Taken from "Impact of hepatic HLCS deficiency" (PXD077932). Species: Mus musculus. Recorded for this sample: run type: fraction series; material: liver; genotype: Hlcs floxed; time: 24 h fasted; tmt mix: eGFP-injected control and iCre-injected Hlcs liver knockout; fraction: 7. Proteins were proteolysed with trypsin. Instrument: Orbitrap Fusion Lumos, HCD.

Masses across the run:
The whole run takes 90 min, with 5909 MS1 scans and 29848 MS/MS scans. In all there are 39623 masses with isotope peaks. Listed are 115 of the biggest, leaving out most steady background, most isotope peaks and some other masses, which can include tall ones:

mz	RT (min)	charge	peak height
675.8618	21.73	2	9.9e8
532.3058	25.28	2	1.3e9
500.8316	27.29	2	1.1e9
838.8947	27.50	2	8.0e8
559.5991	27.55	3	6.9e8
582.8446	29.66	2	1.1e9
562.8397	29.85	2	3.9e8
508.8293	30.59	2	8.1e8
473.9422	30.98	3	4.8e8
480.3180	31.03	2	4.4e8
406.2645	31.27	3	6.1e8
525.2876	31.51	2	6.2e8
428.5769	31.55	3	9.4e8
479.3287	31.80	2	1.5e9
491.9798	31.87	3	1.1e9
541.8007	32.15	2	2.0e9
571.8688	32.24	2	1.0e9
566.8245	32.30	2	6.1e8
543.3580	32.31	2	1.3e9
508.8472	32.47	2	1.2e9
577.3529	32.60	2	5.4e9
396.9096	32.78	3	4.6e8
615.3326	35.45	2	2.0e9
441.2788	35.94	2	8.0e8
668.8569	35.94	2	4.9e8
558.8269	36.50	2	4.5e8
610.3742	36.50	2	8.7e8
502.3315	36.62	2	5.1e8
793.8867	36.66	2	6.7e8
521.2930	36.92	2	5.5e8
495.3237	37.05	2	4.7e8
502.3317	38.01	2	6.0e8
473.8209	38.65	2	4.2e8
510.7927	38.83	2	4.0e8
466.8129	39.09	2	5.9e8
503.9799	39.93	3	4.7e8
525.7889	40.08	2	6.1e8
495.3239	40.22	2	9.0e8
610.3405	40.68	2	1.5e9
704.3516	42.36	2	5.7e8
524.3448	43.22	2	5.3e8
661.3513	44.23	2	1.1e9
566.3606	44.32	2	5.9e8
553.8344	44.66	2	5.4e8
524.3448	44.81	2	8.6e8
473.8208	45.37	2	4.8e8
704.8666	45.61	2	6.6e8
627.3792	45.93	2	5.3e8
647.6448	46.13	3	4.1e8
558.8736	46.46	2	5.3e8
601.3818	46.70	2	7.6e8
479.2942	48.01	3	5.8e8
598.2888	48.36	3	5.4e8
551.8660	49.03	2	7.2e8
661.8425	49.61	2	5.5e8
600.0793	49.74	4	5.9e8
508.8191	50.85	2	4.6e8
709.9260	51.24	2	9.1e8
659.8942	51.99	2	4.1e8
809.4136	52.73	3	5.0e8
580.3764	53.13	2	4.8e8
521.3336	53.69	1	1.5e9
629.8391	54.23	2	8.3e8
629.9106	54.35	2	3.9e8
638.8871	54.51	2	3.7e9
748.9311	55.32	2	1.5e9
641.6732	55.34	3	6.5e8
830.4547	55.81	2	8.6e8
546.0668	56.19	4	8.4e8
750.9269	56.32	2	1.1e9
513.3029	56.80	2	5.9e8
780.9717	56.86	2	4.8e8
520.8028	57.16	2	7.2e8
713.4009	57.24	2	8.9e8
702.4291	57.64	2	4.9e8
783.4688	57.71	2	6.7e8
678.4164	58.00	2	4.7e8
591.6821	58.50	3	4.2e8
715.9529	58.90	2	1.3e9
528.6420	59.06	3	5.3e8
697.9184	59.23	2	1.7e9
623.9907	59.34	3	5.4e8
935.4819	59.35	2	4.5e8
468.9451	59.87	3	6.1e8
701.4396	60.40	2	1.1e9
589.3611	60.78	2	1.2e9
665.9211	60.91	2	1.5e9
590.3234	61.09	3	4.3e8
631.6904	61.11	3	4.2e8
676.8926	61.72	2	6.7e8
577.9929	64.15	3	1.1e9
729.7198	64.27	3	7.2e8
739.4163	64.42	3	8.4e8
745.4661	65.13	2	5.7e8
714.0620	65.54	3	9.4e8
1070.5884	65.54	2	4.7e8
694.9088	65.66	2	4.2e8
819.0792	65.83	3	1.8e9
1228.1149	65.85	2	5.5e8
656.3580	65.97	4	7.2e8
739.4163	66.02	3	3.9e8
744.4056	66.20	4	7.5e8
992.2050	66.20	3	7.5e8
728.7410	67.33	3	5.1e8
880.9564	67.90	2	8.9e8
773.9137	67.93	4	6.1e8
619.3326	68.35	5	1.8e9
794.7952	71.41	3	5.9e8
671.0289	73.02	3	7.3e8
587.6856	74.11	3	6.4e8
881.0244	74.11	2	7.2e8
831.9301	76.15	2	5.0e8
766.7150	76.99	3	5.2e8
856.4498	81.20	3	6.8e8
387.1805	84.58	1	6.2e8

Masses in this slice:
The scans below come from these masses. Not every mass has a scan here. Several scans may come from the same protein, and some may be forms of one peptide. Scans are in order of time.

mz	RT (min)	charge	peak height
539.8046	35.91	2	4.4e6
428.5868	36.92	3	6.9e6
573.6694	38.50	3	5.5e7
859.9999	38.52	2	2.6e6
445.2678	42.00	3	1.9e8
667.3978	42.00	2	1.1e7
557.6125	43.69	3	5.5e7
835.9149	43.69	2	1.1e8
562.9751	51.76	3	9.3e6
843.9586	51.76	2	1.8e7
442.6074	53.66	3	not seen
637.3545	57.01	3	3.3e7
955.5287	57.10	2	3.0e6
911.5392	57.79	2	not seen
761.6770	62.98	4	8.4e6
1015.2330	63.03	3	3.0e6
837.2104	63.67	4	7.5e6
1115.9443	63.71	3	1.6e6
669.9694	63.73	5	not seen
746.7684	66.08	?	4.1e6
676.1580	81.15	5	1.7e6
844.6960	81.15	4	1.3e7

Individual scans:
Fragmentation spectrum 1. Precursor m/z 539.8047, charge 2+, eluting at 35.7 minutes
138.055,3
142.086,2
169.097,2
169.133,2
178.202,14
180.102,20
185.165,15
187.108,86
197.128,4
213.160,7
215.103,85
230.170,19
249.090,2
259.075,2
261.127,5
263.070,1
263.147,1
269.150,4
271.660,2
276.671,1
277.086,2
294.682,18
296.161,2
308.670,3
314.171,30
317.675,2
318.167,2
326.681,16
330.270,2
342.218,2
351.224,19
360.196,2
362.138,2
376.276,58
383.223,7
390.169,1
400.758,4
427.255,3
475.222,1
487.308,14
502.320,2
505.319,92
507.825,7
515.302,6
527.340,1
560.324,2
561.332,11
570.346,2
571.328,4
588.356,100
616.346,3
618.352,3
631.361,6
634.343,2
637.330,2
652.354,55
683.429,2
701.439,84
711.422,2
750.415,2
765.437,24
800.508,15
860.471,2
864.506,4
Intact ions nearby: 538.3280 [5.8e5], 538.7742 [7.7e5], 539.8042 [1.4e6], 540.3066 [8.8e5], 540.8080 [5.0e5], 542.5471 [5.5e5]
What it could be:
* DVVLM(ox)EK(tmt) (0.99)
Protein: Dimethylglycine dehydrogenase, mitochondrial (Dmgdh, Q9DBT9)
Annotated peaks:
376.276  y1
505.319  y2
652.354  y3
765.437  y4
383.223  y4(2+)
864.506  y5
215.103  b2
314.171  b3
427.255  b4
487.308  y2-H2O
588.356  y3-CH4SO
634.343  y3-H2O
701.439  y4-CH4SO
351.224  y4-CH4SO(2+)
800.508  y5-CH4SO
296.161  b3-H2O
187.108  a2
185.165  internal VL-CO
213.160  internal VL
249.090  internal M(ox)E-CO
259.075  internal M(ox)E-H2O
261.127  internal LM(ox)
277.086  internal M(ox)E
360.196  internal VLM(ox)
390.169  internal LM(ox)E
230.170  tag ion

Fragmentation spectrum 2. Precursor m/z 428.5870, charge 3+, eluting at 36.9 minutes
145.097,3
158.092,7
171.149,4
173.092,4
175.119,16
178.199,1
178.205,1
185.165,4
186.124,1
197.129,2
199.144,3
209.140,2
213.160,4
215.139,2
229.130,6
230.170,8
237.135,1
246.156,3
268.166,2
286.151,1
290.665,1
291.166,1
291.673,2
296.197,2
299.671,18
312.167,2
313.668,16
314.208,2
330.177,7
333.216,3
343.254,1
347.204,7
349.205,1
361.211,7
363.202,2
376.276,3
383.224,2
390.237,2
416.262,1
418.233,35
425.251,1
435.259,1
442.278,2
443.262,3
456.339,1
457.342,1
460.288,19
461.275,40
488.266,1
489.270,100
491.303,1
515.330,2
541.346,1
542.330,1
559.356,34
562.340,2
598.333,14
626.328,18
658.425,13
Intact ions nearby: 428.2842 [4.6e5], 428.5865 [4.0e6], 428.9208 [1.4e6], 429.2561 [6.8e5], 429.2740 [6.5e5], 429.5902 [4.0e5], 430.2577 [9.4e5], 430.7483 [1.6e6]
What it could be:
* (tmt)-MGAHVVLTAR (0.99)
Protein: 11-beta-hydroxysteroid dehydrogenase 1 (Hsd11b1, P50172)
Annotated peaks:
175.119  y1
246.156  y2
347.204  y3
460.288  y4
559.356  y5
658.425  y6
361.211  b1
418.233  b2
489.270  b3
626.328  b4
313.668  b4(2+)
363.202  b5(2+)
158.092  y1-NH3
229.130  y2-NH3
330.177  y3-NH3
442.278  y4-H2O
443.262  y4-NH3
541.346  y5-H2O
542.330  y5-NH3
425.251  y8-NH3(2+)
333.216  a1
390.237  a2
461.275  a3
598.333  a4
145.097  internal TA-CO
171.149  internal VV-CO
173.092  internal TA
185.165  internal VL-CO
197.129  internal LT-H2O
199.144  internal VV
209.140  internal HV-CO
213.160  internal VL
215.139  internal LT
237.135  internal HV
296.197  internal VLT-H2O
314.208  internal VLT
230.170  tag ion

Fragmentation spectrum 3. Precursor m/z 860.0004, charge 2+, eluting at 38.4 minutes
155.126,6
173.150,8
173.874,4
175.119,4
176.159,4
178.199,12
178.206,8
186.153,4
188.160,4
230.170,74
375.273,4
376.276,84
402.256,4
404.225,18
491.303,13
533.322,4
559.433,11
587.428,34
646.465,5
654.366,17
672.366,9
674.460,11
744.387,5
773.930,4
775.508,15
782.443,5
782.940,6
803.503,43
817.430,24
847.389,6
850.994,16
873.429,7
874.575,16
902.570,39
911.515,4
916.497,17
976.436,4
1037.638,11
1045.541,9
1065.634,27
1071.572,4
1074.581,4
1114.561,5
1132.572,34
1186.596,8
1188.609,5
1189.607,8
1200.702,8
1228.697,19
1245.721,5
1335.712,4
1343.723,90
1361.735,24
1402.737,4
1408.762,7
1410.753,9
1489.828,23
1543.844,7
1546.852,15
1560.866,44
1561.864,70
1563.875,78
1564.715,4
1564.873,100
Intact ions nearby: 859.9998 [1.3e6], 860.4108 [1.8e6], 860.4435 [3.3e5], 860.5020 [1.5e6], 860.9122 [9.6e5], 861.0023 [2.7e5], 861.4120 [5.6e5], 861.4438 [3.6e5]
What it could be:
* (tmt)-K(tmt)SEVYYDK(tmt) (0.99)
Protein: 11-beta-hydroxysteroid dehydrogenase 1 (Hsd11b1, P50172)
Annotated peaks:
376.276  y1
491.303  y2
654.366  y3
817.430  y4
916.497  y5
1045.541  y6
1132.572  y7
587.428  b1
674.460  b2
803.503  b3
902.570  b4
1065.634  b5
533.322  b5(2+)
1228.697  b6
1343.723  b7
672.366  b7(2+)
1114.561  y7-H2O
559.433  a1
646.465  a2
775.508  a3
874.575  a4
1037.638  a5
1200.702  a6
850.994  prec-H2O(2+)
230.170  tag ion

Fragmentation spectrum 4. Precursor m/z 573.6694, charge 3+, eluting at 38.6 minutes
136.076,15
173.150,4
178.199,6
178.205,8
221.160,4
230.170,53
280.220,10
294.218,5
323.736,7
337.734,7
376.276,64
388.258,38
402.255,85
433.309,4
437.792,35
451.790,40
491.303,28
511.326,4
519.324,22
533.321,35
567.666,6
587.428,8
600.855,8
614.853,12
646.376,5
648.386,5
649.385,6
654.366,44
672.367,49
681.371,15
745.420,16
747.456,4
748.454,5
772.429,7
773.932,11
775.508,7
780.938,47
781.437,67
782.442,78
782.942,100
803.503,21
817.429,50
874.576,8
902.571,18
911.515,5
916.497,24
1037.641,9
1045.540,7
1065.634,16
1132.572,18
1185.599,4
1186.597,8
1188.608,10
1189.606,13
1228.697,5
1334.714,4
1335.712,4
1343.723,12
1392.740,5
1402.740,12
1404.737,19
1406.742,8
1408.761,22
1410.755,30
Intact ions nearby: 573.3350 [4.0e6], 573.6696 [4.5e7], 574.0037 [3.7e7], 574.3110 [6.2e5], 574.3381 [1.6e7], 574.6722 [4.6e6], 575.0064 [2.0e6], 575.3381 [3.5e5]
Same neutral mass as scan 3, at another charge and at about the same time. The peaks in common include that scan's b7(2+), y1, y2, y3, y4, y5, y6 and y7.
What it could be:
* (tmt)-K(tmt)SEVYYDK(tmt) (0.99)
Protein: 11-beta-hydroxysteroid dehydrogenase 1 (Hsd11b1, P50172)
Annotated peaks:
376.276  y1
491.303  y2
654.366  y3
817.429  y4
916.497  y5
1045.540  y6
1132.572  y7
587.428  b1
294.218  b1(2+)
337.734  b2(2+)
803.503  b3
402.255  b3(2+)
902.571  b4
451.790  b4(2+)
1065.634  b5
533.321  b5(2+)
1228.697  b6
614.853  b6(2+)
1343.723  b7
672.367  b7(2+)
775.508  a3
874.576  a4
1037.641  a5
567.666  prec-H2O(3+)
136.076  imm(Y)
230.170  tag ion

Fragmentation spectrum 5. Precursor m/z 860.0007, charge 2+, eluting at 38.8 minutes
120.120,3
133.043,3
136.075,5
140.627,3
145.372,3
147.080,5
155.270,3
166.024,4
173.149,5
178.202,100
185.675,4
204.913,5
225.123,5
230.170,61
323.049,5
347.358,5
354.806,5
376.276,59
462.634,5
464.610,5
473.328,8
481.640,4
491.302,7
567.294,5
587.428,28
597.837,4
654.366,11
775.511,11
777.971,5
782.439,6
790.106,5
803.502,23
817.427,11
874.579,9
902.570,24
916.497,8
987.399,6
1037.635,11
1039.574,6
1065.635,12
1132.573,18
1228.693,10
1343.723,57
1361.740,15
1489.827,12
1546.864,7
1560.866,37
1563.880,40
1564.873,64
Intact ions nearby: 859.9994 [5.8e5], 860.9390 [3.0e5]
Same neutral mass as scan 4, at another charge and at about the same time. Shared peaks include that scan's b6, b7, y1, y2, y3, y4, y5 and y7.
What it could be:
* (tmt)-K(tmt)SEVYYDK(tmt) (0.99)
Protein: 11-beta-hydroxysteroid dehydrogenase 1 (Hsd11b1, P50172)
Annotated peaks:
376.276  y1
491.302  y2
654.366  y3
817.427  y4
916.497  y5
1132.573  y7
587.428  b1
803.502  b3
902.570  b4
1065.635  b5
1228.693  b6
1343.723  b7
775.511  a3
874.579  a4
1037.635  a5
136.075  imm(Y)
230.170  tag ion

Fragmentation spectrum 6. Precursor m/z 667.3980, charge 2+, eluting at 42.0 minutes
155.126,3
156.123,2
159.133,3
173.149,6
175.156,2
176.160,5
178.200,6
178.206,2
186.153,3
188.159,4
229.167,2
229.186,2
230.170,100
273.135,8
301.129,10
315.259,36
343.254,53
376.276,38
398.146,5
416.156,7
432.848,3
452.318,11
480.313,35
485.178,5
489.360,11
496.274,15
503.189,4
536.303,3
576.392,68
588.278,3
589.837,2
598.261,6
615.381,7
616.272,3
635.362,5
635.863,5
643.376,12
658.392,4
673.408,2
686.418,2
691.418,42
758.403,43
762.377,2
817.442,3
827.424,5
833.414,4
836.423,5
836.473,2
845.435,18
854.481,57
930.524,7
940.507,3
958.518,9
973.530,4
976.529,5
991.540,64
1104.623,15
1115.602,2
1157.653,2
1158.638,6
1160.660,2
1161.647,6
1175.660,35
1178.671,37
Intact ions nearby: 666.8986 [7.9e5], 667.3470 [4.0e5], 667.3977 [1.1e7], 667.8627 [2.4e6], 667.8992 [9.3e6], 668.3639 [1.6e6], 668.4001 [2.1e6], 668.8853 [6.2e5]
What it could be:
* (tmt)-IHYDSIK(tmt) (0.99)
Protein: Dimethylglycine dehydrogenase, mitochondrial (Dmgdh, Q9DBT9)
Annotated peaks:
376.276  y1
489.360  y2
576.392  y3
691.418  y4
854.481  y5
991.540  y6
496.274  y6(2+)
343.254  b1
480.313  b2
643.376  b3
758.403  b4
845.435  b5
958.518  b6
673.408  y4-H2O
836.473  y5-H2O
973.530  y6-H2O
827.424  b5-H2O
940.507  b6-H2O
315.259  a1
452.318  a2
615.381  a3
817.442  a5
930.524  a6
658.392  prec-H2O(2+)
273.135  internal HY-CO
301.129  internal HY
416.156  internal HYD
503.189  internal HYDS
230.170  tag ion

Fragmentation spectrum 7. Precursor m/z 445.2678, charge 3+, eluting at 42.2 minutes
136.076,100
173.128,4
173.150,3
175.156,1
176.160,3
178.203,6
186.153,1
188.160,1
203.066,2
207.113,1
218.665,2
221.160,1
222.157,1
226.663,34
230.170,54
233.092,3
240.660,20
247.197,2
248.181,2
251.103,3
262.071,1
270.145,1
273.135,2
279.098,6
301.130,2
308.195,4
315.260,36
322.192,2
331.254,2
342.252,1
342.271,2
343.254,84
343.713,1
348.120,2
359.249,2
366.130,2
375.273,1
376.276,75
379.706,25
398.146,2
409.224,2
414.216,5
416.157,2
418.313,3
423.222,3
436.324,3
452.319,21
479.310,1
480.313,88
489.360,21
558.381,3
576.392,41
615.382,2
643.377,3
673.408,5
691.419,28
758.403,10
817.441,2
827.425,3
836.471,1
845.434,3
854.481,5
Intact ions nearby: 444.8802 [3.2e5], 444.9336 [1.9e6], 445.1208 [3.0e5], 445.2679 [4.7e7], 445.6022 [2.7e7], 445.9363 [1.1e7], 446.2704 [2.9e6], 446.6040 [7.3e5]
The same neutral mass as scan 6, in a different charge state and at about the same time. Recurring here: scan 6's b3, b4, b5, y1, y2, y3, y4 and y5.
What it could be:
* (tmt)-IHYDSIK(tmt) (0.99)
Protein: Dimethylglycine dehydrogenase, mitochondrial (Dmgdh, Q9DBT9)
Annotated peaks:
376.276  y1
489.360  y2
576.392  y3
691.419  y4
854.481  y5
343.254  b1
480.313  b2
240.660  b2(2+)
643.377  b3
322.192  b3(2+)
758.403  b4
379.706  b4(2+)
845.434  b5
423.222  b5(2+)
359.249  y1-NH3
558.381  y3-H2O
673.408  y4-H2O
836.471  y5-H2O
827.425  b5-H2O
414.216  b5-H2O(2+)
315.260  a1
452.319  a2
615.382  a3
817.441  a5
203.066  internal DS
251.103  internal YD-CO
273.135  internal HY-CO
279.098  internal YD
301.130  internal HY
348.120  internal YDS-H2O
366.130  internal YDS
416.157  internal HYD
136.076  imm(Y)
230.170  tag ion

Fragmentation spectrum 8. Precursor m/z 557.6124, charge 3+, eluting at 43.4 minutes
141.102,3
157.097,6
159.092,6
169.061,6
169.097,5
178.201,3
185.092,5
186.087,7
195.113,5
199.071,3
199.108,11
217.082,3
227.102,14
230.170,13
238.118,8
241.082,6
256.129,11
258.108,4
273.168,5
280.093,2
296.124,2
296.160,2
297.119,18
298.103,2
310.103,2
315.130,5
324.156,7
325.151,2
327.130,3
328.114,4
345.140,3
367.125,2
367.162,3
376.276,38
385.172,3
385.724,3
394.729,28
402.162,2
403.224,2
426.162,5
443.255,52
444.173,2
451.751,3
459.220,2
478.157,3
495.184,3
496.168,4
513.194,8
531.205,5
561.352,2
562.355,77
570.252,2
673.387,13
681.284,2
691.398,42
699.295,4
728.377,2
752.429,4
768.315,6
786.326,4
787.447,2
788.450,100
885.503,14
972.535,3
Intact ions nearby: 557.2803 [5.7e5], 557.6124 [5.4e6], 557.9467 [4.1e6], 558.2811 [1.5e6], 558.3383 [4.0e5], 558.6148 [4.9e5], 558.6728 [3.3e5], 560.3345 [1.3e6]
What it could be:
* EGQESPASPPEWK(tmt) (0.99)
Protein: Dimethylglycine dehydrogenase, mitochondrial (Dmgdh, Q9DBT9)
Annotated peaks:
376.276  y1
562.355  y2
691.398  y3
788.450  y4
394.729  y4(2+)
885.503  y5
443.255  y5(2+)
972.535  y6
315.130  b3
444.173  b4
531.205  b5
699.295  b7
786.326  b8
273.168  y2-NH3(2+)
673.387  y3-H2O
385.724  y4-H2O(2+)
169.061  b2-H2O
297.119  b3-H2O
298.103  b3-NH3
426.162  b4-H2O
513.194  b5-H2O
681.284  b7-H2O
768.315  b8-H2O
141.102  internal PA-CO
157.097  internal SP-CO
169.097  internal PA
185.092  internal SP
186.087  internal GQ
195.113  internal PP
199.071  internal ES-H2O
199.108  internal PE-CO
217.082  internal ES
227.102  internal PE
238.118  internal SPA-H2O
256.129  internal SPA
258.108  internal QE
324.156  internal PPE
327.130  internal QES-H2O
345.140  internal QES
385.172  internal ESPA
402.162  internal GQES
159.092  imm(W)
230.170  tag ion

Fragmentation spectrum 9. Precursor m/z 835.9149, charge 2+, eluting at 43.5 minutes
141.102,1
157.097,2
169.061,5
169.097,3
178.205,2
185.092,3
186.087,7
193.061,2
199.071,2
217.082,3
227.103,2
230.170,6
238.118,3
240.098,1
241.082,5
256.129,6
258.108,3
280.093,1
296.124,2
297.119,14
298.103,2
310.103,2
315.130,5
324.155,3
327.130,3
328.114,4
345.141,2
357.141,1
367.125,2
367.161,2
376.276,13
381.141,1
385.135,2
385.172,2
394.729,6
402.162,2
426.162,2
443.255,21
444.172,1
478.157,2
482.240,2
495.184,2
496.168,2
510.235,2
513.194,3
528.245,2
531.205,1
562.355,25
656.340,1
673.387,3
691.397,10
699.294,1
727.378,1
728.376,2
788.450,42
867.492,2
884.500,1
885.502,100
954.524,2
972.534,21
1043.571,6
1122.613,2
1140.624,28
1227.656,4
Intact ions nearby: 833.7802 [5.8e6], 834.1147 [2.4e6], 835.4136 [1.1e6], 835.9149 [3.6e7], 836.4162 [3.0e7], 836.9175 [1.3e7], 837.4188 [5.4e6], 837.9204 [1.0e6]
The same neutral mass as scan 8, in a different charge state and at about the same time. Recurring here: that scan's b5, b7, y1, y2, y3, y4, y5 and y6.
What it could be:
* EGQESPASPPEWK(tmt) (0.98)
Protein: Dimethylglycine dehydrogenase, mitochondrial (Dmgdh, Q9DBT9)
Annotated peaks:
376.276  y1
562.355  y2
691.397  y3
788.450  y4
885.502  y5
972.534  y6
1043.571  y7
1140.624  y8
1227.656  y9
315.130  b3
444.172  b4
531.205  b5
699.294  b7
673.387  y3-H2O
867.492  y5-H2O
954.524  y6-H2O
1122.613  y8-H2O
169.061  b2-H2O
297.119  b3-H2O
298.103  b3-NH3
426.162  b4-H2O
513.194  b5-H2O
141.102  internal PA-CO
157.097  internal SP-CO
169.097  internal PA
185.092  internal SP
186.087  internal GQ
199.071  internal ES-H2O
217.082  internal ES
227.103  internal PE
238.118  internal SPA-H2O
240.098  internal QE-H2O
256.129  internal SPA
258.108  internal QE
324.155  internal PPE
327.130  internal QES-H2O
345.141  internal QES
385.172  internal ESPA
402.162  internal GQES
510.235  internal PPEW
230.170  tag ion

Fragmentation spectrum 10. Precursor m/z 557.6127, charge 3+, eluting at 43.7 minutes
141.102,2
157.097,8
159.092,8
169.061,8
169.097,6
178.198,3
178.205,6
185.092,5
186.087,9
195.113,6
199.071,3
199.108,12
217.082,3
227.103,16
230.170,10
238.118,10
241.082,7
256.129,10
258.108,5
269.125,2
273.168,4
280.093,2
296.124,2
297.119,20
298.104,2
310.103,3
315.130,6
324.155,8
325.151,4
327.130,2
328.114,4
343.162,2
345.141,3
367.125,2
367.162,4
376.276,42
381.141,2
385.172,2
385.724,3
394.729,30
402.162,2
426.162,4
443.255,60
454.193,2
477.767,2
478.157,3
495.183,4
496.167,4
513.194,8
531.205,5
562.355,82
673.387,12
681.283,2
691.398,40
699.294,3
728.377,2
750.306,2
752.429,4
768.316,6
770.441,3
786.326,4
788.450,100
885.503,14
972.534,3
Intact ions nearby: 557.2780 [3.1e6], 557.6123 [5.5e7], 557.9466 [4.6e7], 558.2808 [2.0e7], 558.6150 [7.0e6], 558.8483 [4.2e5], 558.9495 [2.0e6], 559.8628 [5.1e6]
Same precursor as scan 8 and at about the same time. Recurring here: that scan's y1, y2, y3, y4, y4(2+), y5, y5(2+) and y6.
What it could be:
* EGQESPASPPEWK(tmt) (0.99)
Protein: Dimethylglycine dehydrogenase, mitochondrial (Dmgdh, Q9DBT9)
Annotated peaks:
376.276  y1
562.355  y2
691.398  y3
788.450  y4
394.729  y4(2+)
885.503  y5
443.255  y5(2+)
972.534  y6
315.130  b3
531.205  b5
699.294  b7
786.326  b8
273.168  y2-NH3(2+)
673.387  y3-H2O
770.441  y4-H2O
385.724  y4-H2O(2+)
477.767  y6-H2O(2+)
169.061  b2-H2O
297.119  b3-H2O
298.104  b3-NH3
426.162  b4-H2O
513.194  b5-H2O
681.283  b7-H2O
768.316  b8-H2O
141.102  internal PA-CO
157.097  internal SP-CO
169.097  internal PA
185.092  internal SP
186.087  internal GQ
195.113  internal PP
199.071  internal ES-H2O
199.108  internal PE-CO
217.082  internal ES
227.103  internal PE
238.118  internal SPA-H2O
256.129  internal SPA
258.108  internal QE
324.155  internal PPE
327.130  internal QES-H2O
343.162  internal SPAS
345.141  internal QES
385.172  internal ESPA
402.162  internal GQES
159.092  imm(W)
230.170  tag ion

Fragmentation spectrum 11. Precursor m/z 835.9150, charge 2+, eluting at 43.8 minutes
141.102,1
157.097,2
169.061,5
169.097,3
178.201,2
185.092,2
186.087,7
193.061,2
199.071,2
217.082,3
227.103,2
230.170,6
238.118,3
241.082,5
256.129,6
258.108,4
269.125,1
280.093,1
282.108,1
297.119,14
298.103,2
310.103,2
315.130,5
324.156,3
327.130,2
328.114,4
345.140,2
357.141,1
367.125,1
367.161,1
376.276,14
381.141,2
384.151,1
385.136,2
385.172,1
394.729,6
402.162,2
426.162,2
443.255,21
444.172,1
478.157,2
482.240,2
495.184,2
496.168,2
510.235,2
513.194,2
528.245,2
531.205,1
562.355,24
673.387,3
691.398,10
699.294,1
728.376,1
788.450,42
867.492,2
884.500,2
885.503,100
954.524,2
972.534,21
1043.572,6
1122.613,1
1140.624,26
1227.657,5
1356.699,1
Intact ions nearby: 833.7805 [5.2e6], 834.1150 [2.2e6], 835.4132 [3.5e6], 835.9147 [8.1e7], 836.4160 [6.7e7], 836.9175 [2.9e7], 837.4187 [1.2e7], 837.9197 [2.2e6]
Same neutral mass as scan 8, in a different charge state and at about the same time. Recurring here: scan 8's b5, b7, y1, y2, y3, y4, y5 and y6.
What it could be:
* EGQESPASPPEWK(tmt) (0.99)
Protein: Dimethylglycine dehydrogenase, mitochondrial (Dmgdh, Q9DBT9)
Annotated peaks:
376.276  y1
562.355  y2
691.398  y3
788.450  y4
885.503  y5
972.534  y6
1043.572  y7
1140.624  y8
1227.657  y9
1356.699  y10
315.130  b3
444.172  b4
531.205  b5
699.294  b7
673.387  y3-H2O
867.492  y5-H2O
954.524  y6-H2O
1122.613  y8-H2O
169.061  b2-H2O
297.119  b3-H2O
298.103  b3-NH3
426.162  b4-H2O
513.194  b5-H2O
141.102  internal PA-CO
157.097  internal SP-CO
169.097  internal PA
185.092  internal SP
186.087  internal GQ
199.071  internal ES-H2O
217.082  internal ES
227.103  internal PE
238.118  internal SPA-H2O
256.129  internal SPA
258.108  internal QE
324.156  internal PPE
327.130  internal QES-H2O
345.140  internal QES
385.172  internal ESPA
402.162  internal GQES
510.235  internal PPEW
230.170  tag ion

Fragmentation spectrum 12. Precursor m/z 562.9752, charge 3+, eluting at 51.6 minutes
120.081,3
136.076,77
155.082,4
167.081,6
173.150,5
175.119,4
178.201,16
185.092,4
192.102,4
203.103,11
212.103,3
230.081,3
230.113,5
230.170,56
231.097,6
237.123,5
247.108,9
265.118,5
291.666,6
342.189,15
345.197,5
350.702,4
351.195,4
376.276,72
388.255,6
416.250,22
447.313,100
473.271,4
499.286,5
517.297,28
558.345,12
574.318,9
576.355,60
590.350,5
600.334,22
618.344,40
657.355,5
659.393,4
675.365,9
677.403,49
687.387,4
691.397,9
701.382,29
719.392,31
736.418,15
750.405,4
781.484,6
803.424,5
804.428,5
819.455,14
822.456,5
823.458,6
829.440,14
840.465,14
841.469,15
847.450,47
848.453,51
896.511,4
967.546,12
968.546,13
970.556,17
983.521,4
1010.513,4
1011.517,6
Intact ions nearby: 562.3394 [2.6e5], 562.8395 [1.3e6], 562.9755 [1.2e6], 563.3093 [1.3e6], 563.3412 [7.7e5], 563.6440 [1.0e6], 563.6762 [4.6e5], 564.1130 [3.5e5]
What it could be:
* (tmt)-WTTTQYTEAK(tmt) (0.99)
Protein: Dimethylglycine dehydrogenase, mitochondrial (Dmgdh, Q9DBT9)
Annotated peaks:
376.276  y1
447.313  y2
576.355  y3
677.403  y4
840.465  y5
416.250  b1
517.297  b2
618.344  b3
719.392  b4
847.450  b5
1010.513  b6
558.345  y3-H2O
659.393  y4-H2O
822.456  y5-H2O
499.286  b2-H2O
600.334  b3-H2O
701.382  b4-H2O
829.440  b5-H2O
388.255  a1
590.350  a3
691.397  a4
819.455  a5
185.092  internal TT-H2O
203.103  internal TT
212.103  internal TQ-H2O
230.113  internal TQ
231.097  internal TE
237.123  internal YT-CO
247.108  internal YT-H2O
265.118  internal YT
136.076  imm(Y)
230.170  tag ion
841.469  y5 13C
848.453  b5 13C

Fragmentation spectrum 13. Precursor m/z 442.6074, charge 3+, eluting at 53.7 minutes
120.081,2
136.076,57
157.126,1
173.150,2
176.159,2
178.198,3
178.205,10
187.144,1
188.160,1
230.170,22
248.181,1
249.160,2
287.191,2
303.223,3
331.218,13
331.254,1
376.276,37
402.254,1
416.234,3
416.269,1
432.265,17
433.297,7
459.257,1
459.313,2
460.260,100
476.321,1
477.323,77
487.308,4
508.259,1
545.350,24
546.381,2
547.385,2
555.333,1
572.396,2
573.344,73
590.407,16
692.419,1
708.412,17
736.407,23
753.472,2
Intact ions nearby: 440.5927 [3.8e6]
What it could be:
* (tmt)-TELYITK(tmt) (0.99)
Protein: 11-beta-hydroxysteroid dehydrogenase 1 (Hsd11b1, P50172)
Annotated peaks:
376.276  y1
477.323  y2
590.407  y3
753.472  y4
331.218  b1
460.260  b2
573.344  b3
736.407  b4
459.313  y2-H2O
572.396  y3-H2O
287.191  y3-NH3(2+)
555.333  b3-H2O
303.223  a1
432.265  a2
545.350  a3
708.412  a4
136.076  imm(Y)
230.170  tag ion

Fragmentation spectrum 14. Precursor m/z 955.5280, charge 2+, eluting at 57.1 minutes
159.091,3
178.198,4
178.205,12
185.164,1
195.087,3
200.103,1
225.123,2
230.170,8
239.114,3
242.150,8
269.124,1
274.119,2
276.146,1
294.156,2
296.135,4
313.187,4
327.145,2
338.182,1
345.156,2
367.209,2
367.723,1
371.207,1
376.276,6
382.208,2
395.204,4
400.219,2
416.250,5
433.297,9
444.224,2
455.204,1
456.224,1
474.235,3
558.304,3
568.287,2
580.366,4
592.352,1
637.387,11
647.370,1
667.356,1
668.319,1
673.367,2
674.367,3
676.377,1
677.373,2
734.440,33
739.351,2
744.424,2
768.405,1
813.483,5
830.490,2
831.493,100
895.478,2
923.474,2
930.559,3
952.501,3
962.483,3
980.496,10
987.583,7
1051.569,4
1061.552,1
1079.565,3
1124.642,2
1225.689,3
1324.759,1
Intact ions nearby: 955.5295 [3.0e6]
What it could be:
* LQASWVTHGVPPGFGK(tmt) (0.99)
Protein: Dimethylglycine dehydrogenase, mitochondrial (Dmgdh, Q9DBT9)
Annotated peaks:
376.276  y1
433.297  y2
580.366  y3
637.387  y4
734.440  y5
831.493  y6
930.559  y7
987.583  y8
1124.642  y9
1225.689  y10
1324.759  y11
242.150  b2
313.187  b3
400.219  b4
923.474  b8
980.496  b9
1079.565  b10
225.123  b2-NH3
382.208  b4-H2O
568.287  b5-H2O
667.356  b6-H2O
768.405  b7-H2O
962.483  b9-H2O
1061.552  b10-H2O
895.478  a8
952.501  a9
1051.569  a10
195.087  internal HG
200.103  internal QA
239.114  internal TH
274.119  internal SW
294.156  internal HGV
296.135  internal THG
327.145  internal ASW-H2O
338.182  internal VTH
345.156  internal ASW
395.204  internal VTHG
444.224  internal ASWV
456.224  internal PPGFG
474.235  internal SWVT
159.091  imm(W)
230.170  tag ion

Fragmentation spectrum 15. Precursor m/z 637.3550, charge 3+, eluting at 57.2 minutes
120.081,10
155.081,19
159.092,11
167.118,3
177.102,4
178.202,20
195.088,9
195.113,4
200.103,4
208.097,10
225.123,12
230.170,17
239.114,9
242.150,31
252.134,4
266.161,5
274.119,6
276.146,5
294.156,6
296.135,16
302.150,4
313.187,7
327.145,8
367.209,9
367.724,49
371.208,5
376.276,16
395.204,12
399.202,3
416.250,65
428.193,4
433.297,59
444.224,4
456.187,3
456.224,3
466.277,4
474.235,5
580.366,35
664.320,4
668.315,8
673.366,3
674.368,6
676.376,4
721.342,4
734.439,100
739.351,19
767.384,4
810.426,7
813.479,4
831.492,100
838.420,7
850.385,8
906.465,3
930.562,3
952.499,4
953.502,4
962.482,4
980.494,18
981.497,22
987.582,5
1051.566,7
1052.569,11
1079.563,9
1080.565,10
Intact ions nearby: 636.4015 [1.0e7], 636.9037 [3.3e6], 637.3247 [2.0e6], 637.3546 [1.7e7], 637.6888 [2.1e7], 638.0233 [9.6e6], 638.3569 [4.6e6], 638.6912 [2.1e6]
Same neutral mass as scan 14, at another charge and at about the same time. Recurring here: scan 14's b10, y1, y2, y3, y5, y6, y7 and y8.
What it could be:
* LQASWVTHGVPPGFGK(tmt) (0.99)
Protein: Dimethylglycine dehydrogenase, mitochondrial (Dmgdh, Q9DBT9)
Annotated peaks:
376.276  y1
433.297  y2
580.366  y3
734.439  y5
367.724  y5(2+)
831.492  y6
416.250  y6(2+)
930.562  y7
987.582  y8
242.150  b2
313.187  b3
980.494  b9
1079.563  b10
225.123  b2-NH3
962.482  b9-H2O
952.499  a9
1051.566  a10
155.081  internal PG
167.118  internal PP-CO
195.088  internal HG
195.113  internal PP
200.103  internal QA
239.114  internal TH
252.134  internal PPG
274.119  internal SW
294.156  internal HGV
296.135  internal THG
302.150  internal PGF
395.204  internal VTHG
399.202  internal PPGF
444.224  internal ASWV
456.224  internal PPGFG
474.235  internal SWVT
120.081  imm(F)
159.092  imm(W)
230.170  tag ion
953.502  a9 13C
981.497  b9 13C
1080.565  b10 13C

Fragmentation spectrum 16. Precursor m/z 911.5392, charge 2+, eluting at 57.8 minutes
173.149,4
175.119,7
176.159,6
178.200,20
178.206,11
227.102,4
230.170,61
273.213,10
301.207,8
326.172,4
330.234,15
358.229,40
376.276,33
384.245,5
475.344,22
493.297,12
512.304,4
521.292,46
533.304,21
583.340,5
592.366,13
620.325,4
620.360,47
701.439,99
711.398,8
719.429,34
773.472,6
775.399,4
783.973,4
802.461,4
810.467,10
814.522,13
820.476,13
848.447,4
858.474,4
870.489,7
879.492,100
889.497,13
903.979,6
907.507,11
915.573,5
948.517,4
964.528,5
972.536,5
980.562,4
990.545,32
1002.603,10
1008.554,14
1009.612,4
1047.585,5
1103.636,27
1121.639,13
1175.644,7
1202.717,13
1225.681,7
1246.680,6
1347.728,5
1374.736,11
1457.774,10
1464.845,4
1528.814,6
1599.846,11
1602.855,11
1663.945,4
What it could be:
* (tmt)-QYVVTSTIPEVK(tmt) (0.99)
Protein: Dimethylglycine dehydrogenase, mitochondrial (Dmgdh, Q9DBT9)
Annotated peaks:
376.276  y1
475.344  y2
701.439  y4
814.522  y5
915.573  y6
1002.603  y7
1202.717  y9
1464.845  y11
358.229  b1
521.292  b2
620.360  b3
719.429  b4
820.476  b5
907.507  b6
1008.554  b7
1121.639  b8
1347.728  b10
802.461  b5-H2O
889.497  b6-H2O
990.545  b7-H2O
330.234  a1
493.297  a2
592.366  a3
980.562  a7
227.102  internal PE
326.172  internal PEV
230.170  tag ion

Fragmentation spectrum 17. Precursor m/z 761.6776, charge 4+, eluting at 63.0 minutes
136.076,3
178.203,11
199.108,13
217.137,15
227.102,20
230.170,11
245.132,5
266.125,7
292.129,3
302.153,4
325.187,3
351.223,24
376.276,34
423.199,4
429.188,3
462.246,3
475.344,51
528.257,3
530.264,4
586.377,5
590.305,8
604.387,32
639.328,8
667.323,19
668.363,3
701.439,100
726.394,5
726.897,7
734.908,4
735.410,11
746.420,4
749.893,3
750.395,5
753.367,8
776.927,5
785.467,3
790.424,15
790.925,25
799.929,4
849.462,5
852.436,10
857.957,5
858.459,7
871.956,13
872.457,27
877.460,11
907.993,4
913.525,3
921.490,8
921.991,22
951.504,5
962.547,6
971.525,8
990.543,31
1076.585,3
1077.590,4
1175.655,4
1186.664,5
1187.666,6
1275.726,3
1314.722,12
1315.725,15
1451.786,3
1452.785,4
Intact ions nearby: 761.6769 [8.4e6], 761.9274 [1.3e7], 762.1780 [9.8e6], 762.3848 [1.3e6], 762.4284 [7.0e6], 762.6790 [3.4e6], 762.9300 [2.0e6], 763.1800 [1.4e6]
Against scan 16, the neutral mass is about 1221.62 Da heavier. Shared peaks include that scan's y1, y2 and y4.
What it could be:
* MIGLDHPLIPVQHQYVVTSTIPEVK(tmt) (0.99)
Protein: Dimethylglycine dehydrogenase, mitochondrial (Dmgdh, Q9DBT9)
Annotated peaks:
376.276  y1
475.344  y2
604.387  y3
701.439  y4
351.223  y4(2+)
245.132  b2
302.153  b3
530.264  b5
667.323  b6
877.460  b8
990.543  b9
1186.664  b11
1314.722  b12
1451.786  b13
726.394  b13(2+)
790.424  b14(2+)
871.956  b15(2+)
921.490  b16(2+)
586.377  y3-H2O
217.137  a2
639.328  a6
849.462  a8
962.547  a9
199.108  internal PE-CO
227.102  internal PE
266.125  internal QH
292.129  internal QY
325.187  internal PVQ
423.199  internal GLDH
429.188  internal HQY
462.246  internal PVQH
528.257  internal HQYV
590.305  internal PVQHQ
753.367  internal PVQHQY
136.076  imm(Y)
230.170  tag ion
726.897  b13(2+) 13C
790.925  b14(2+) 13C
1187.666  b11 13C
1315.725  b12 13C
1452.785  b13 13C

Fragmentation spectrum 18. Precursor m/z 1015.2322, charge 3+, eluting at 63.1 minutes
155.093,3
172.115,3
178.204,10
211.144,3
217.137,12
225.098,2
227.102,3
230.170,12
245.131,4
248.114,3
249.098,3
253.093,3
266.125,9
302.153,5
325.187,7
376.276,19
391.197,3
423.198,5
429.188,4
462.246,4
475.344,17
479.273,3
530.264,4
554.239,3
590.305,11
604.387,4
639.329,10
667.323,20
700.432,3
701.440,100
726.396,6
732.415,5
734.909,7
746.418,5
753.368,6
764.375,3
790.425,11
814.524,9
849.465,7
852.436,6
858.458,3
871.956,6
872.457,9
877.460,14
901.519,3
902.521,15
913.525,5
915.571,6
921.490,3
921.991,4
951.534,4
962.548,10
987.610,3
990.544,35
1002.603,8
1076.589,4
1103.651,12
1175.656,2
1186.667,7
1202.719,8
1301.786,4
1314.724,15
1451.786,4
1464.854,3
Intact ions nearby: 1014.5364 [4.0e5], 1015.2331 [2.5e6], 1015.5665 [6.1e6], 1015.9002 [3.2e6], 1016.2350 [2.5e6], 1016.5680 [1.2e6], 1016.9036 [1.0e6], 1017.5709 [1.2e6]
Same neutral mass as scan 17, at another charge and at about the same time. Shared peaks include scan 17's b13(2+), b14(2+), b15(2+), b16(2+), y1, y2, y3 and y4.
What it could be:
* MIGLDHPLIPVQHQYVVTSTIPEVK(tmt) (0.99)
Protein: Dimethylglycine dehydrogenase, mitochondrial (Dmgdh, Q9DBT9)
Annotated peaks:
376.276  y1
475.344  y2
604.387  y3
701.440  y4
814.524  y5
915.571  y6
1002.603  y7
1103.651  y8
1202.719  y9
1301.786  y10
1464.854  y11
245.131  b2
302.153  b3
530.264  b5
667.323  b6
764.375  b7
877.460  b8
990.544  b9
1186.667  b11
1314.724  b12
1451.786  b13
726.396  b13(2+)
790.425  b14(2+)
871.956  b15(2+)
921.490  b16(2+)
217.137  a2
639.329  a6
849.465  a8
962.548  a9
211.144  internal PL
225.098  internal DH-CO
227.102  internal PE
253.093  internal DH
266.125  internal QH
325.187  internal PVQ
391.197  internal QYV
423.198  internal GLDH
429.188  internal HQY
462.246  internal PVQH
590.305  internal PVQHQ
753.368  internal PVQHQY
230.170  tag ion
872.457  b15(2+) 13C
921.991  b16(2+) 13C

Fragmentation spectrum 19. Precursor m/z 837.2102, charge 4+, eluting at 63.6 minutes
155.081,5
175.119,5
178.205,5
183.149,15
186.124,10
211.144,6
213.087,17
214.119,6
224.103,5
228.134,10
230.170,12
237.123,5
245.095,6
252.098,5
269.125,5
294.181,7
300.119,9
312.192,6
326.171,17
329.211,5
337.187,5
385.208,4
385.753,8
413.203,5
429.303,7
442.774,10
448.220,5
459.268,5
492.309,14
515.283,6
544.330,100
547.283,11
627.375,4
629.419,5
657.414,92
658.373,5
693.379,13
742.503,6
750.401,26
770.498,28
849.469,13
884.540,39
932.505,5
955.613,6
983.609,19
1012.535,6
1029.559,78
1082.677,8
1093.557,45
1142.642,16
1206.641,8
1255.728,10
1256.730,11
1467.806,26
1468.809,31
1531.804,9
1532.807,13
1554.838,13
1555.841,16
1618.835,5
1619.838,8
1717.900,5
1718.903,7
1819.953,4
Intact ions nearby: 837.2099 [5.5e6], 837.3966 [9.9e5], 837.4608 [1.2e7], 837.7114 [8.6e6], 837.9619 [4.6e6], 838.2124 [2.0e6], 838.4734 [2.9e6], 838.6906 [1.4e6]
What it could be:
* K(tmt)ADIINVVNGPITYSPDILPM(ox)VGPHQGVR (0.95)
Protein: Dimethylglycine dehydrogenase, mitochondrial (Dmgdh, Q9DBT9)
Annotated peaks:
175.119  y1
459.268  y4
693.379  y6
750.401  y7
849.469  y8
1093.557  y10
547.283  y10(2+)
1206.641  y11
1531.804  y14
1618.835  y15
429.303  b2
544.330  b3
657.414  b4
329.211  b4(2+)
770.498  b5
385.753  b5(2+)
884.540  b6
442.774  b6(2+)
983.609  b7
492.309  b7(2+)
1082.677  b8
627.375  b10(2+)
932.505  y9-CH4SO
1029.559  y10-CH4SO
515.283  y10-CH4SO(2+)
1142.642  y11-CH4SO
1255.728  y12-CH4SO
1467.806  y14-CH4SO
1554.838  y15-CH4SO
1717.900  y16-CH4SO
629.419  a4
742.503  a5
955.613  a7
155.081  internal GP
183.149  internal PI-CO
186.124  internal NV-CO
211.144  internal PI
213.087  internal PD
214.119  internal NV
228.134  internal IN
245.095  internal PM(ox)
269.125  internal NGP
294.181  internal PIT-H2O
300.119  internal SPD
312.192  internal PIT
326.171  internal PDI
413.203  internal SPDI
230.170  tag ion
1256.730  y12-CH4SO 13C
1468.809  y14-CH4SO 13C
1532.807  y14 13C
1555.841  y15-CH4SO 13C
1619.838  y15 13C
1718.903  y16-CH4SO 13C

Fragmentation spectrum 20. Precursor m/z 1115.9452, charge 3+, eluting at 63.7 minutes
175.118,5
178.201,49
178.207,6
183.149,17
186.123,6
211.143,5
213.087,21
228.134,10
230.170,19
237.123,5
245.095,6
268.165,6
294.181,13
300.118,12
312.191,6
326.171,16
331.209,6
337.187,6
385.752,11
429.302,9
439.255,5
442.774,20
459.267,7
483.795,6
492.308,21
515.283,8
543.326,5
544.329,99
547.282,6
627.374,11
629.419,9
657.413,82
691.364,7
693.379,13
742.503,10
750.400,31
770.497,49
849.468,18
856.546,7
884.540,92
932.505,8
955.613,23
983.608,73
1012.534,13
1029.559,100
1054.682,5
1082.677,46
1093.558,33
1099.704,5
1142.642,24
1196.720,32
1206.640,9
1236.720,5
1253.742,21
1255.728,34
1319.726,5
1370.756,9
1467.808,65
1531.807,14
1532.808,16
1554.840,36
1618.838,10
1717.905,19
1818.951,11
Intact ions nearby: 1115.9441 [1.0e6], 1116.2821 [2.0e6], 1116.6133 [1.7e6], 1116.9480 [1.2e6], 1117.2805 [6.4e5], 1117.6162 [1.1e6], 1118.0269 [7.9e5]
The same neutral mass as scan 19, at another charge and at about the same time. Shared peaks include that scan's y6, y7, y8, y10, y10(2+), y11, y14 and y15.
What it could be:
* K(tmt)ADIINVVNGPITYSPDILPM(ox)VGPHQGVR (0.95)
Protein: Dimethylglycine dehydrogenase, mitochondrial (Dmgdh, Q9DBT9)
Annotated peaks:
175.118  y1
331.209  y3
459.267  y4
693.379  y6
750.400  y7
849.468  y8
1093.558  y10
547.282  y10(2+)
1206.640  y11
1319.726  y12
1531.807  y14
1618.838  y15
429.302  b2
544.329  b3
657.413  b4
770.497  b5
385.752  b5(2+)
884.540  b6
442.774  b6(2+)
983.608  b7
492.308  b7(2+)
1082.677  b8
1196.720  b9
1253.742  b10
627.374  b10(2+)
932.505  y9-CH4SO
1029.559  y10-CH4SO
515.283  y10-CH4SO(2+)
1142.642  y11-CH4SO
1255.728  y12-CH4SO
1370.756  y13-CH4SO
1467.808  y14-CH4SO
1554.840  y15-CH4SO
1717.905  y16-CH4SO
1818.951  y17-CH4SO
483.795  b7-NH3(2+)
1236.720  b10-NH3
629.419  a4
742.503  a5
856.546  a6
955.613  a7
1054.682  a8
183.149  internal PI-CO
211.143  internal PI
213.087  internal PD
228.134  internal IN
245.095  internal PM(ox)
268.165  internal GPI
294.181  internal PIT-H2O
300.118  internal SPD
312.191  internal PIT
326.171  internal PDI
439.255  internal PDIL
230.170  tag ion
1532.808  y14 13C

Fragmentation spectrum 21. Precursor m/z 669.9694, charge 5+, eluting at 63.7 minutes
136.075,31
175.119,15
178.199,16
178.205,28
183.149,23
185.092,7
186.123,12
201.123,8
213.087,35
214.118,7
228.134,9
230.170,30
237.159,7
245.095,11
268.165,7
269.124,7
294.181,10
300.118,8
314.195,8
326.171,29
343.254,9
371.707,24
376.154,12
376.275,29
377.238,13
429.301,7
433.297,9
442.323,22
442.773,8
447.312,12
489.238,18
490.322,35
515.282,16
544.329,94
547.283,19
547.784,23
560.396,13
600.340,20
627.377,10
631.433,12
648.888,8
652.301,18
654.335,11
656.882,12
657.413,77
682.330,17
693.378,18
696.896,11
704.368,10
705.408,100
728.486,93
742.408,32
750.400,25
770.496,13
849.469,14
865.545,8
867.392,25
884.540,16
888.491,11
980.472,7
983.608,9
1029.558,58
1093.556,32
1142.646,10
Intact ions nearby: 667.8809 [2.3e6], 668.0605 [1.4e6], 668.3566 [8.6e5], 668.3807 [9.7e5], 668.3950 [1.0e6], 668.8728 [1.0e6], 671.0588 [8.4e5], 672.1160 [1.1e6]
The same neutral mass as scan 19, at another charge and at about the same time. The peaks in common include scan 19's b7, b10(2+), y1, y6, y7, y8, y10 and y10(2+).
What it could be:
* K(tmt)ADIINVVNGPITYSPDILPM(ox)VGPHQGVR (0.75)
* (tmt)-KADIINVVNGPITYSPDILPM(ox)VGPHQGVR (0.10)
The doubt is over which residue is modified.
Protein: Dimethylglycine dehydrogenase, mitochondrial (Dmgdh, Q9DBT9)
Annotated peaks, assuming the first:
175.119  y1
693.378  y6
750.400  y7
849.469  y8
1093.556  y10
547.283  y10(2+)
429.301  b2
544.329  b3
657.413  b4
770.496  b5
884.540  b6
442.773  b6(2+)
983.608  b7
627.377  b10(2+)
1029.558  y10-CH4SO
515.282  y10-CH4SO(2+)
1142.646  y11-CH4SO
377.238  b5-NH3(2+)
268.165  internal GPI
269.124  internal NGP
300.118  internal SPD
326.171  internal PDI
136.075  imm(Y)
230.170  tag ion
547.784  y10(2+) 13C

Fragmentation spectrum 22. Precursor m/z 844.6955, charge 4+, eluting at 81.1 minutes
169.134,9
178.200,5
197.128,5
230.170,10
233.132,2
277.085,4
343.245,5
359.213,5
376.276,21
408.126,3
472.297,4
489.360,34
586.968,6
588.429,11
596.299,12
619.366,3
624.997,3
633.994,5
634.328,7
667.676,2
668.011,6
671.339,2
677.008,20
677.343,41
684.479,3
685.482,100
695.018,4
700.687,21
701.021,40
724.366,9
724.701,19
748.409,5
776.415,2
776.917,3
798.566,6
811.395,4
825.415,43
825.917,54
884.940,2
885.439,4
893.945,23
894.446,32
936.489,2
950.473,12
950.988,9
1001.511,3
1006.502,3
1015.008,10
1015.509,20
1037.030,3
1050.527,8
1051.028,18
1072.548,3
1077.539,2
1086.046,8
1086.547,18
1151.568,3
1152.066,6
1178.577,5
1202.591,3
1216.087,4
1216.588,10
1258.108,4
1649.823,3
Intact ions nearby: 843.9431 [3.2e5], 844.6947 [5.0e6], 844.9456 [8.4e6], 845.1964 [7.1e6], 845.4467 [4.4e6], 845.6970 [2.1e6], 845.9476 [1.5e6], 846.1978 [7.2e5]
What it could be:
* (tmt)-ELFESDLDRISDHLEAAMEM(ox)IPVLK(tmt) (0.95)
Protein: Dimethylglycine dehydrogenase, mitochondrial (Dmgdh, Q9DBT9)
Annotated peaks:
376.276  y1
489.360  y2
588.429  y3
685.482  y4
343.245  y4(2+)
798.566  y5
359.213  b1
472.297  b2
619.366  b3
748.409  b4
950.473  b6
1178.577  b8
1649.823  b12
825.415  b12(2+)
893.945  b13(2+)
596.299  b13(3+)
633.994  b14(3+)
1015.008  b15(2+)
677.008  b15(3+)
1050.527  b16(2+)
700.687  b16(3+)
1086.046  b17(2+)
724.366  b17(3+)
1151.568  b18(2+)
1216.087  b19(2+)
884.940  b13-H2O(2+)
885.439  b13-NH3(2+)
1006.502  b15-NH3(2+)
1077.539  b17-NH3(2+)
169.134  internal PV-CO
197.128  internal PV
277.085  internal EM(ox)
408.126  internal MEM(ox)
230.170  tag ion
634.328  b14(3+) 13C
677.343  b15(3+) 13C
701.021  b16(3+) 13C
724.701  b17(3+) 13C
825.917  b12(2+) 13C
894.446  b13(2+) 13C
1015.509  b15(2+) 13C
1051.028  b16(2+) 13C
1086.547  b17(2+) 13C
1152.066  b18(2+) 13C
1216.588  b19(2+) 13C

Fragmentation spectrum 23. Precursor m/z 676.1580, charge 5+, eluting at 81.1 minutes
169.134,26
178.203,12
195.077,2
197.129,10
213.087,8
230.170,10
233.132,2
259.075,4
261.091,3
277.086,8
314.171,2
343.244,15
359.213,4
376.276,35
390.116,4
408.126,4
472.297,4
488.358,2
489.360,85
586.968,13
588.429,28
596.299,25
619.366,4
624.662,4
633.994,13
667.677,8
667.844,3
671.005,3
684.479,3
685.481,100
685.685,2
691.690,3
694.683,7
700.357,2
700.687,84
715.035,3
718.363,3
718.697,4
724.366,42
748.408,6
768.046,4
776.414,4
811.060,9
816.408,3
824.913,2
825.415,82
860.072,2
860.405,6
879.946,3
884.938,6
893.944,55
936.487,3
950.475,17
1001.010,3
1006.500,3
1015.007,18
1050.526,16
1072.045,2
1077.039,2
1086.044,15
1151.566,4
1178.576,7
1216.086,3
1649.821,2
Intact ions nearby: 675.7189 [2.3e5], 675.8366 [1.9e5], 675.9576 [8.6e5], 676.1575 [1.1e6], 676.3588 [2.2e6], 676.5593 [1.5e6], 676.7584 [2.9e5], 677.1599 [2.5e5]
What it could be:
* (tmt)-ELFESDLDRISDHLEAAMEM(ox)IPVLK(tmt) selected as M+1 (0.98)
Protein: Dimethylglycine dehydrogenase, mitochondrial (Dmgdh, Q9DBT9)
Annotated peaks:
376.276  y1
489.360  y2
588.429  y3
685.481  y4
343.244  y4(2+)
359.213  b1
472.297  b2
619.366  b3
748.408  b4
950.475  b6
1178.576  b8
667.844  b9(2+)
1649.821  b12
825.415  b12(2+)
893.944  b13(2+)
596.299  b13(3+)
633.994  b14(3+)
1015.007  b15(2+)
1050.526  b16(2+)
700.687  b16(3+)
1086.044  b17(2+)
724.366  b17(3+)
1151.566  b18(2+)
768.046  b18(3+)
1216.086  b19(2+)
811.060  b19(3+)
860.072  b20(3+)
816.408  b12-H2O(2+)
884.938  b13-H2O(2+)
1006.500  b15-NH3(2+)
1077.039  b17-H2O(2+)
169.134  internal PV-CO
197.129  internal PV
259.075  internal EM(ox)-H2O
261.091  internal ME
277.086  internal EM(ox)
314.171  internal LEA
390.116  internal MEM(ox)-H2O
408.126  internal MEM(ox)
230.170  tag ion
860.405  b20(3+) 13C

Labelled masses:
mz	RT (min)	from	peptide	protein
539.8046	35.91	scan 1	DVVLM(ox)EK(tmt)	Dmgdh
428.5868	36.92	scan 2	(tmt)-MGAHVVLTAR	Hsd11b1
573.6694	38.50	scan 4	(tmt)-K(tmt)SEVYYDK(tmt)	Hsd11b1
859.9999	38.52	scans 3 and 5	(tmt)-K(tmt)SEVYYDK(tmt)	Hsd11b1
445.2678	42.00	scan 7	(tmt)-IHYDSIK(tmt)	Dmgdh
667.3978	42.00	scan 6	(tmt)-IHYDSIK(tmt)	Dmgdh
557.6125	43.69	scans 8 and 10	EGQESPASPPEWK(tmt)	Dmgdh
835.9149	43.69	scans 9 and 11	EGQESPASPPEWK(tmt)	Dmgdh
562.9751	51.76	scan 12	(tmt)-WTTTQYTEAK(tmt)	Dmgdh
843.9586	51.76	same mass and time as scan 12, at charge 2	(tmt)-WTTTQYTEAK(tmt)	Dmgdh
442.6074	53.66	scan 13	(tmt)-TELYITK(tmt)	Hsd11b1
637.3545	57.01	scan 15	LQASWVTHGVPPGFGK(tmt)	Dmgdh
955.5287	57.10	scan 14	LQASWVTHGVPPGFGK(tmt)	Dmgdh
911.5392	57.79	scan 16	(tmt)-QYVVTSTIPEVK(tmt)	Dmgdh
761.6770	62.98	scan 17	MIGLDHPLIPVQHQYVVTSTIPEVK(tmt)	Dmgdh
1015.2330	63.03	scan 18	MIGLDHPLIPVQHQYVVTSTIPEVK(tmt)	Dmgdh
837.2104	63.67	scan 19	K(tmt)ADIINVVNGPITYSPDILPM(ox)VGPHQGVR	Dmgdh
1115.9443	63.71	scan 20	K(tmt)ADIINVVNGPITYSPDILPM(ox)VGPHQGVR	Dmgdh
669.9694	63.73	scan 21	K(tmt)ADIINVVNGPITYSPDILPM(ox)VGPHQGVR (site uncertain)	Dmgdh
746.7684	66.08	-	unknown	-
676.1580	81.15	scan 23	(tmt)-ELFESDLDRISDHLEAAMEM(ox)IPVLK(tmt) selected as M+1	Dmgdh
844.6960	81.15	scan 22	(tmt)-ELFESDLDRISDHLEAAMEM(ox)IPVLK(tmt)	Dmgdh

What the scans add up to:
- Scans 1, 6, 7, 8, 9, 10, 11, 12, 14, 15, 16, 17, 18, 19, 20, 21, 22 and 23: 9 peptides of Dimethylglycine dehydrogenase, mitochondrial (Dmgdh, Q9DBT9). These scans cover residues 28-40, 68-74, 101-107, 251-275, 313-382 and 428-437 of its 869 residues.
- Scans 2, 3, 4, 5 and 13: 3 peptides of 11-beta-hydroxysteroid dehydrogenase 1 (Hsd11b1, P50172). These scans cover residues 57-66, 199-205 and 253-260 of its 292 residues.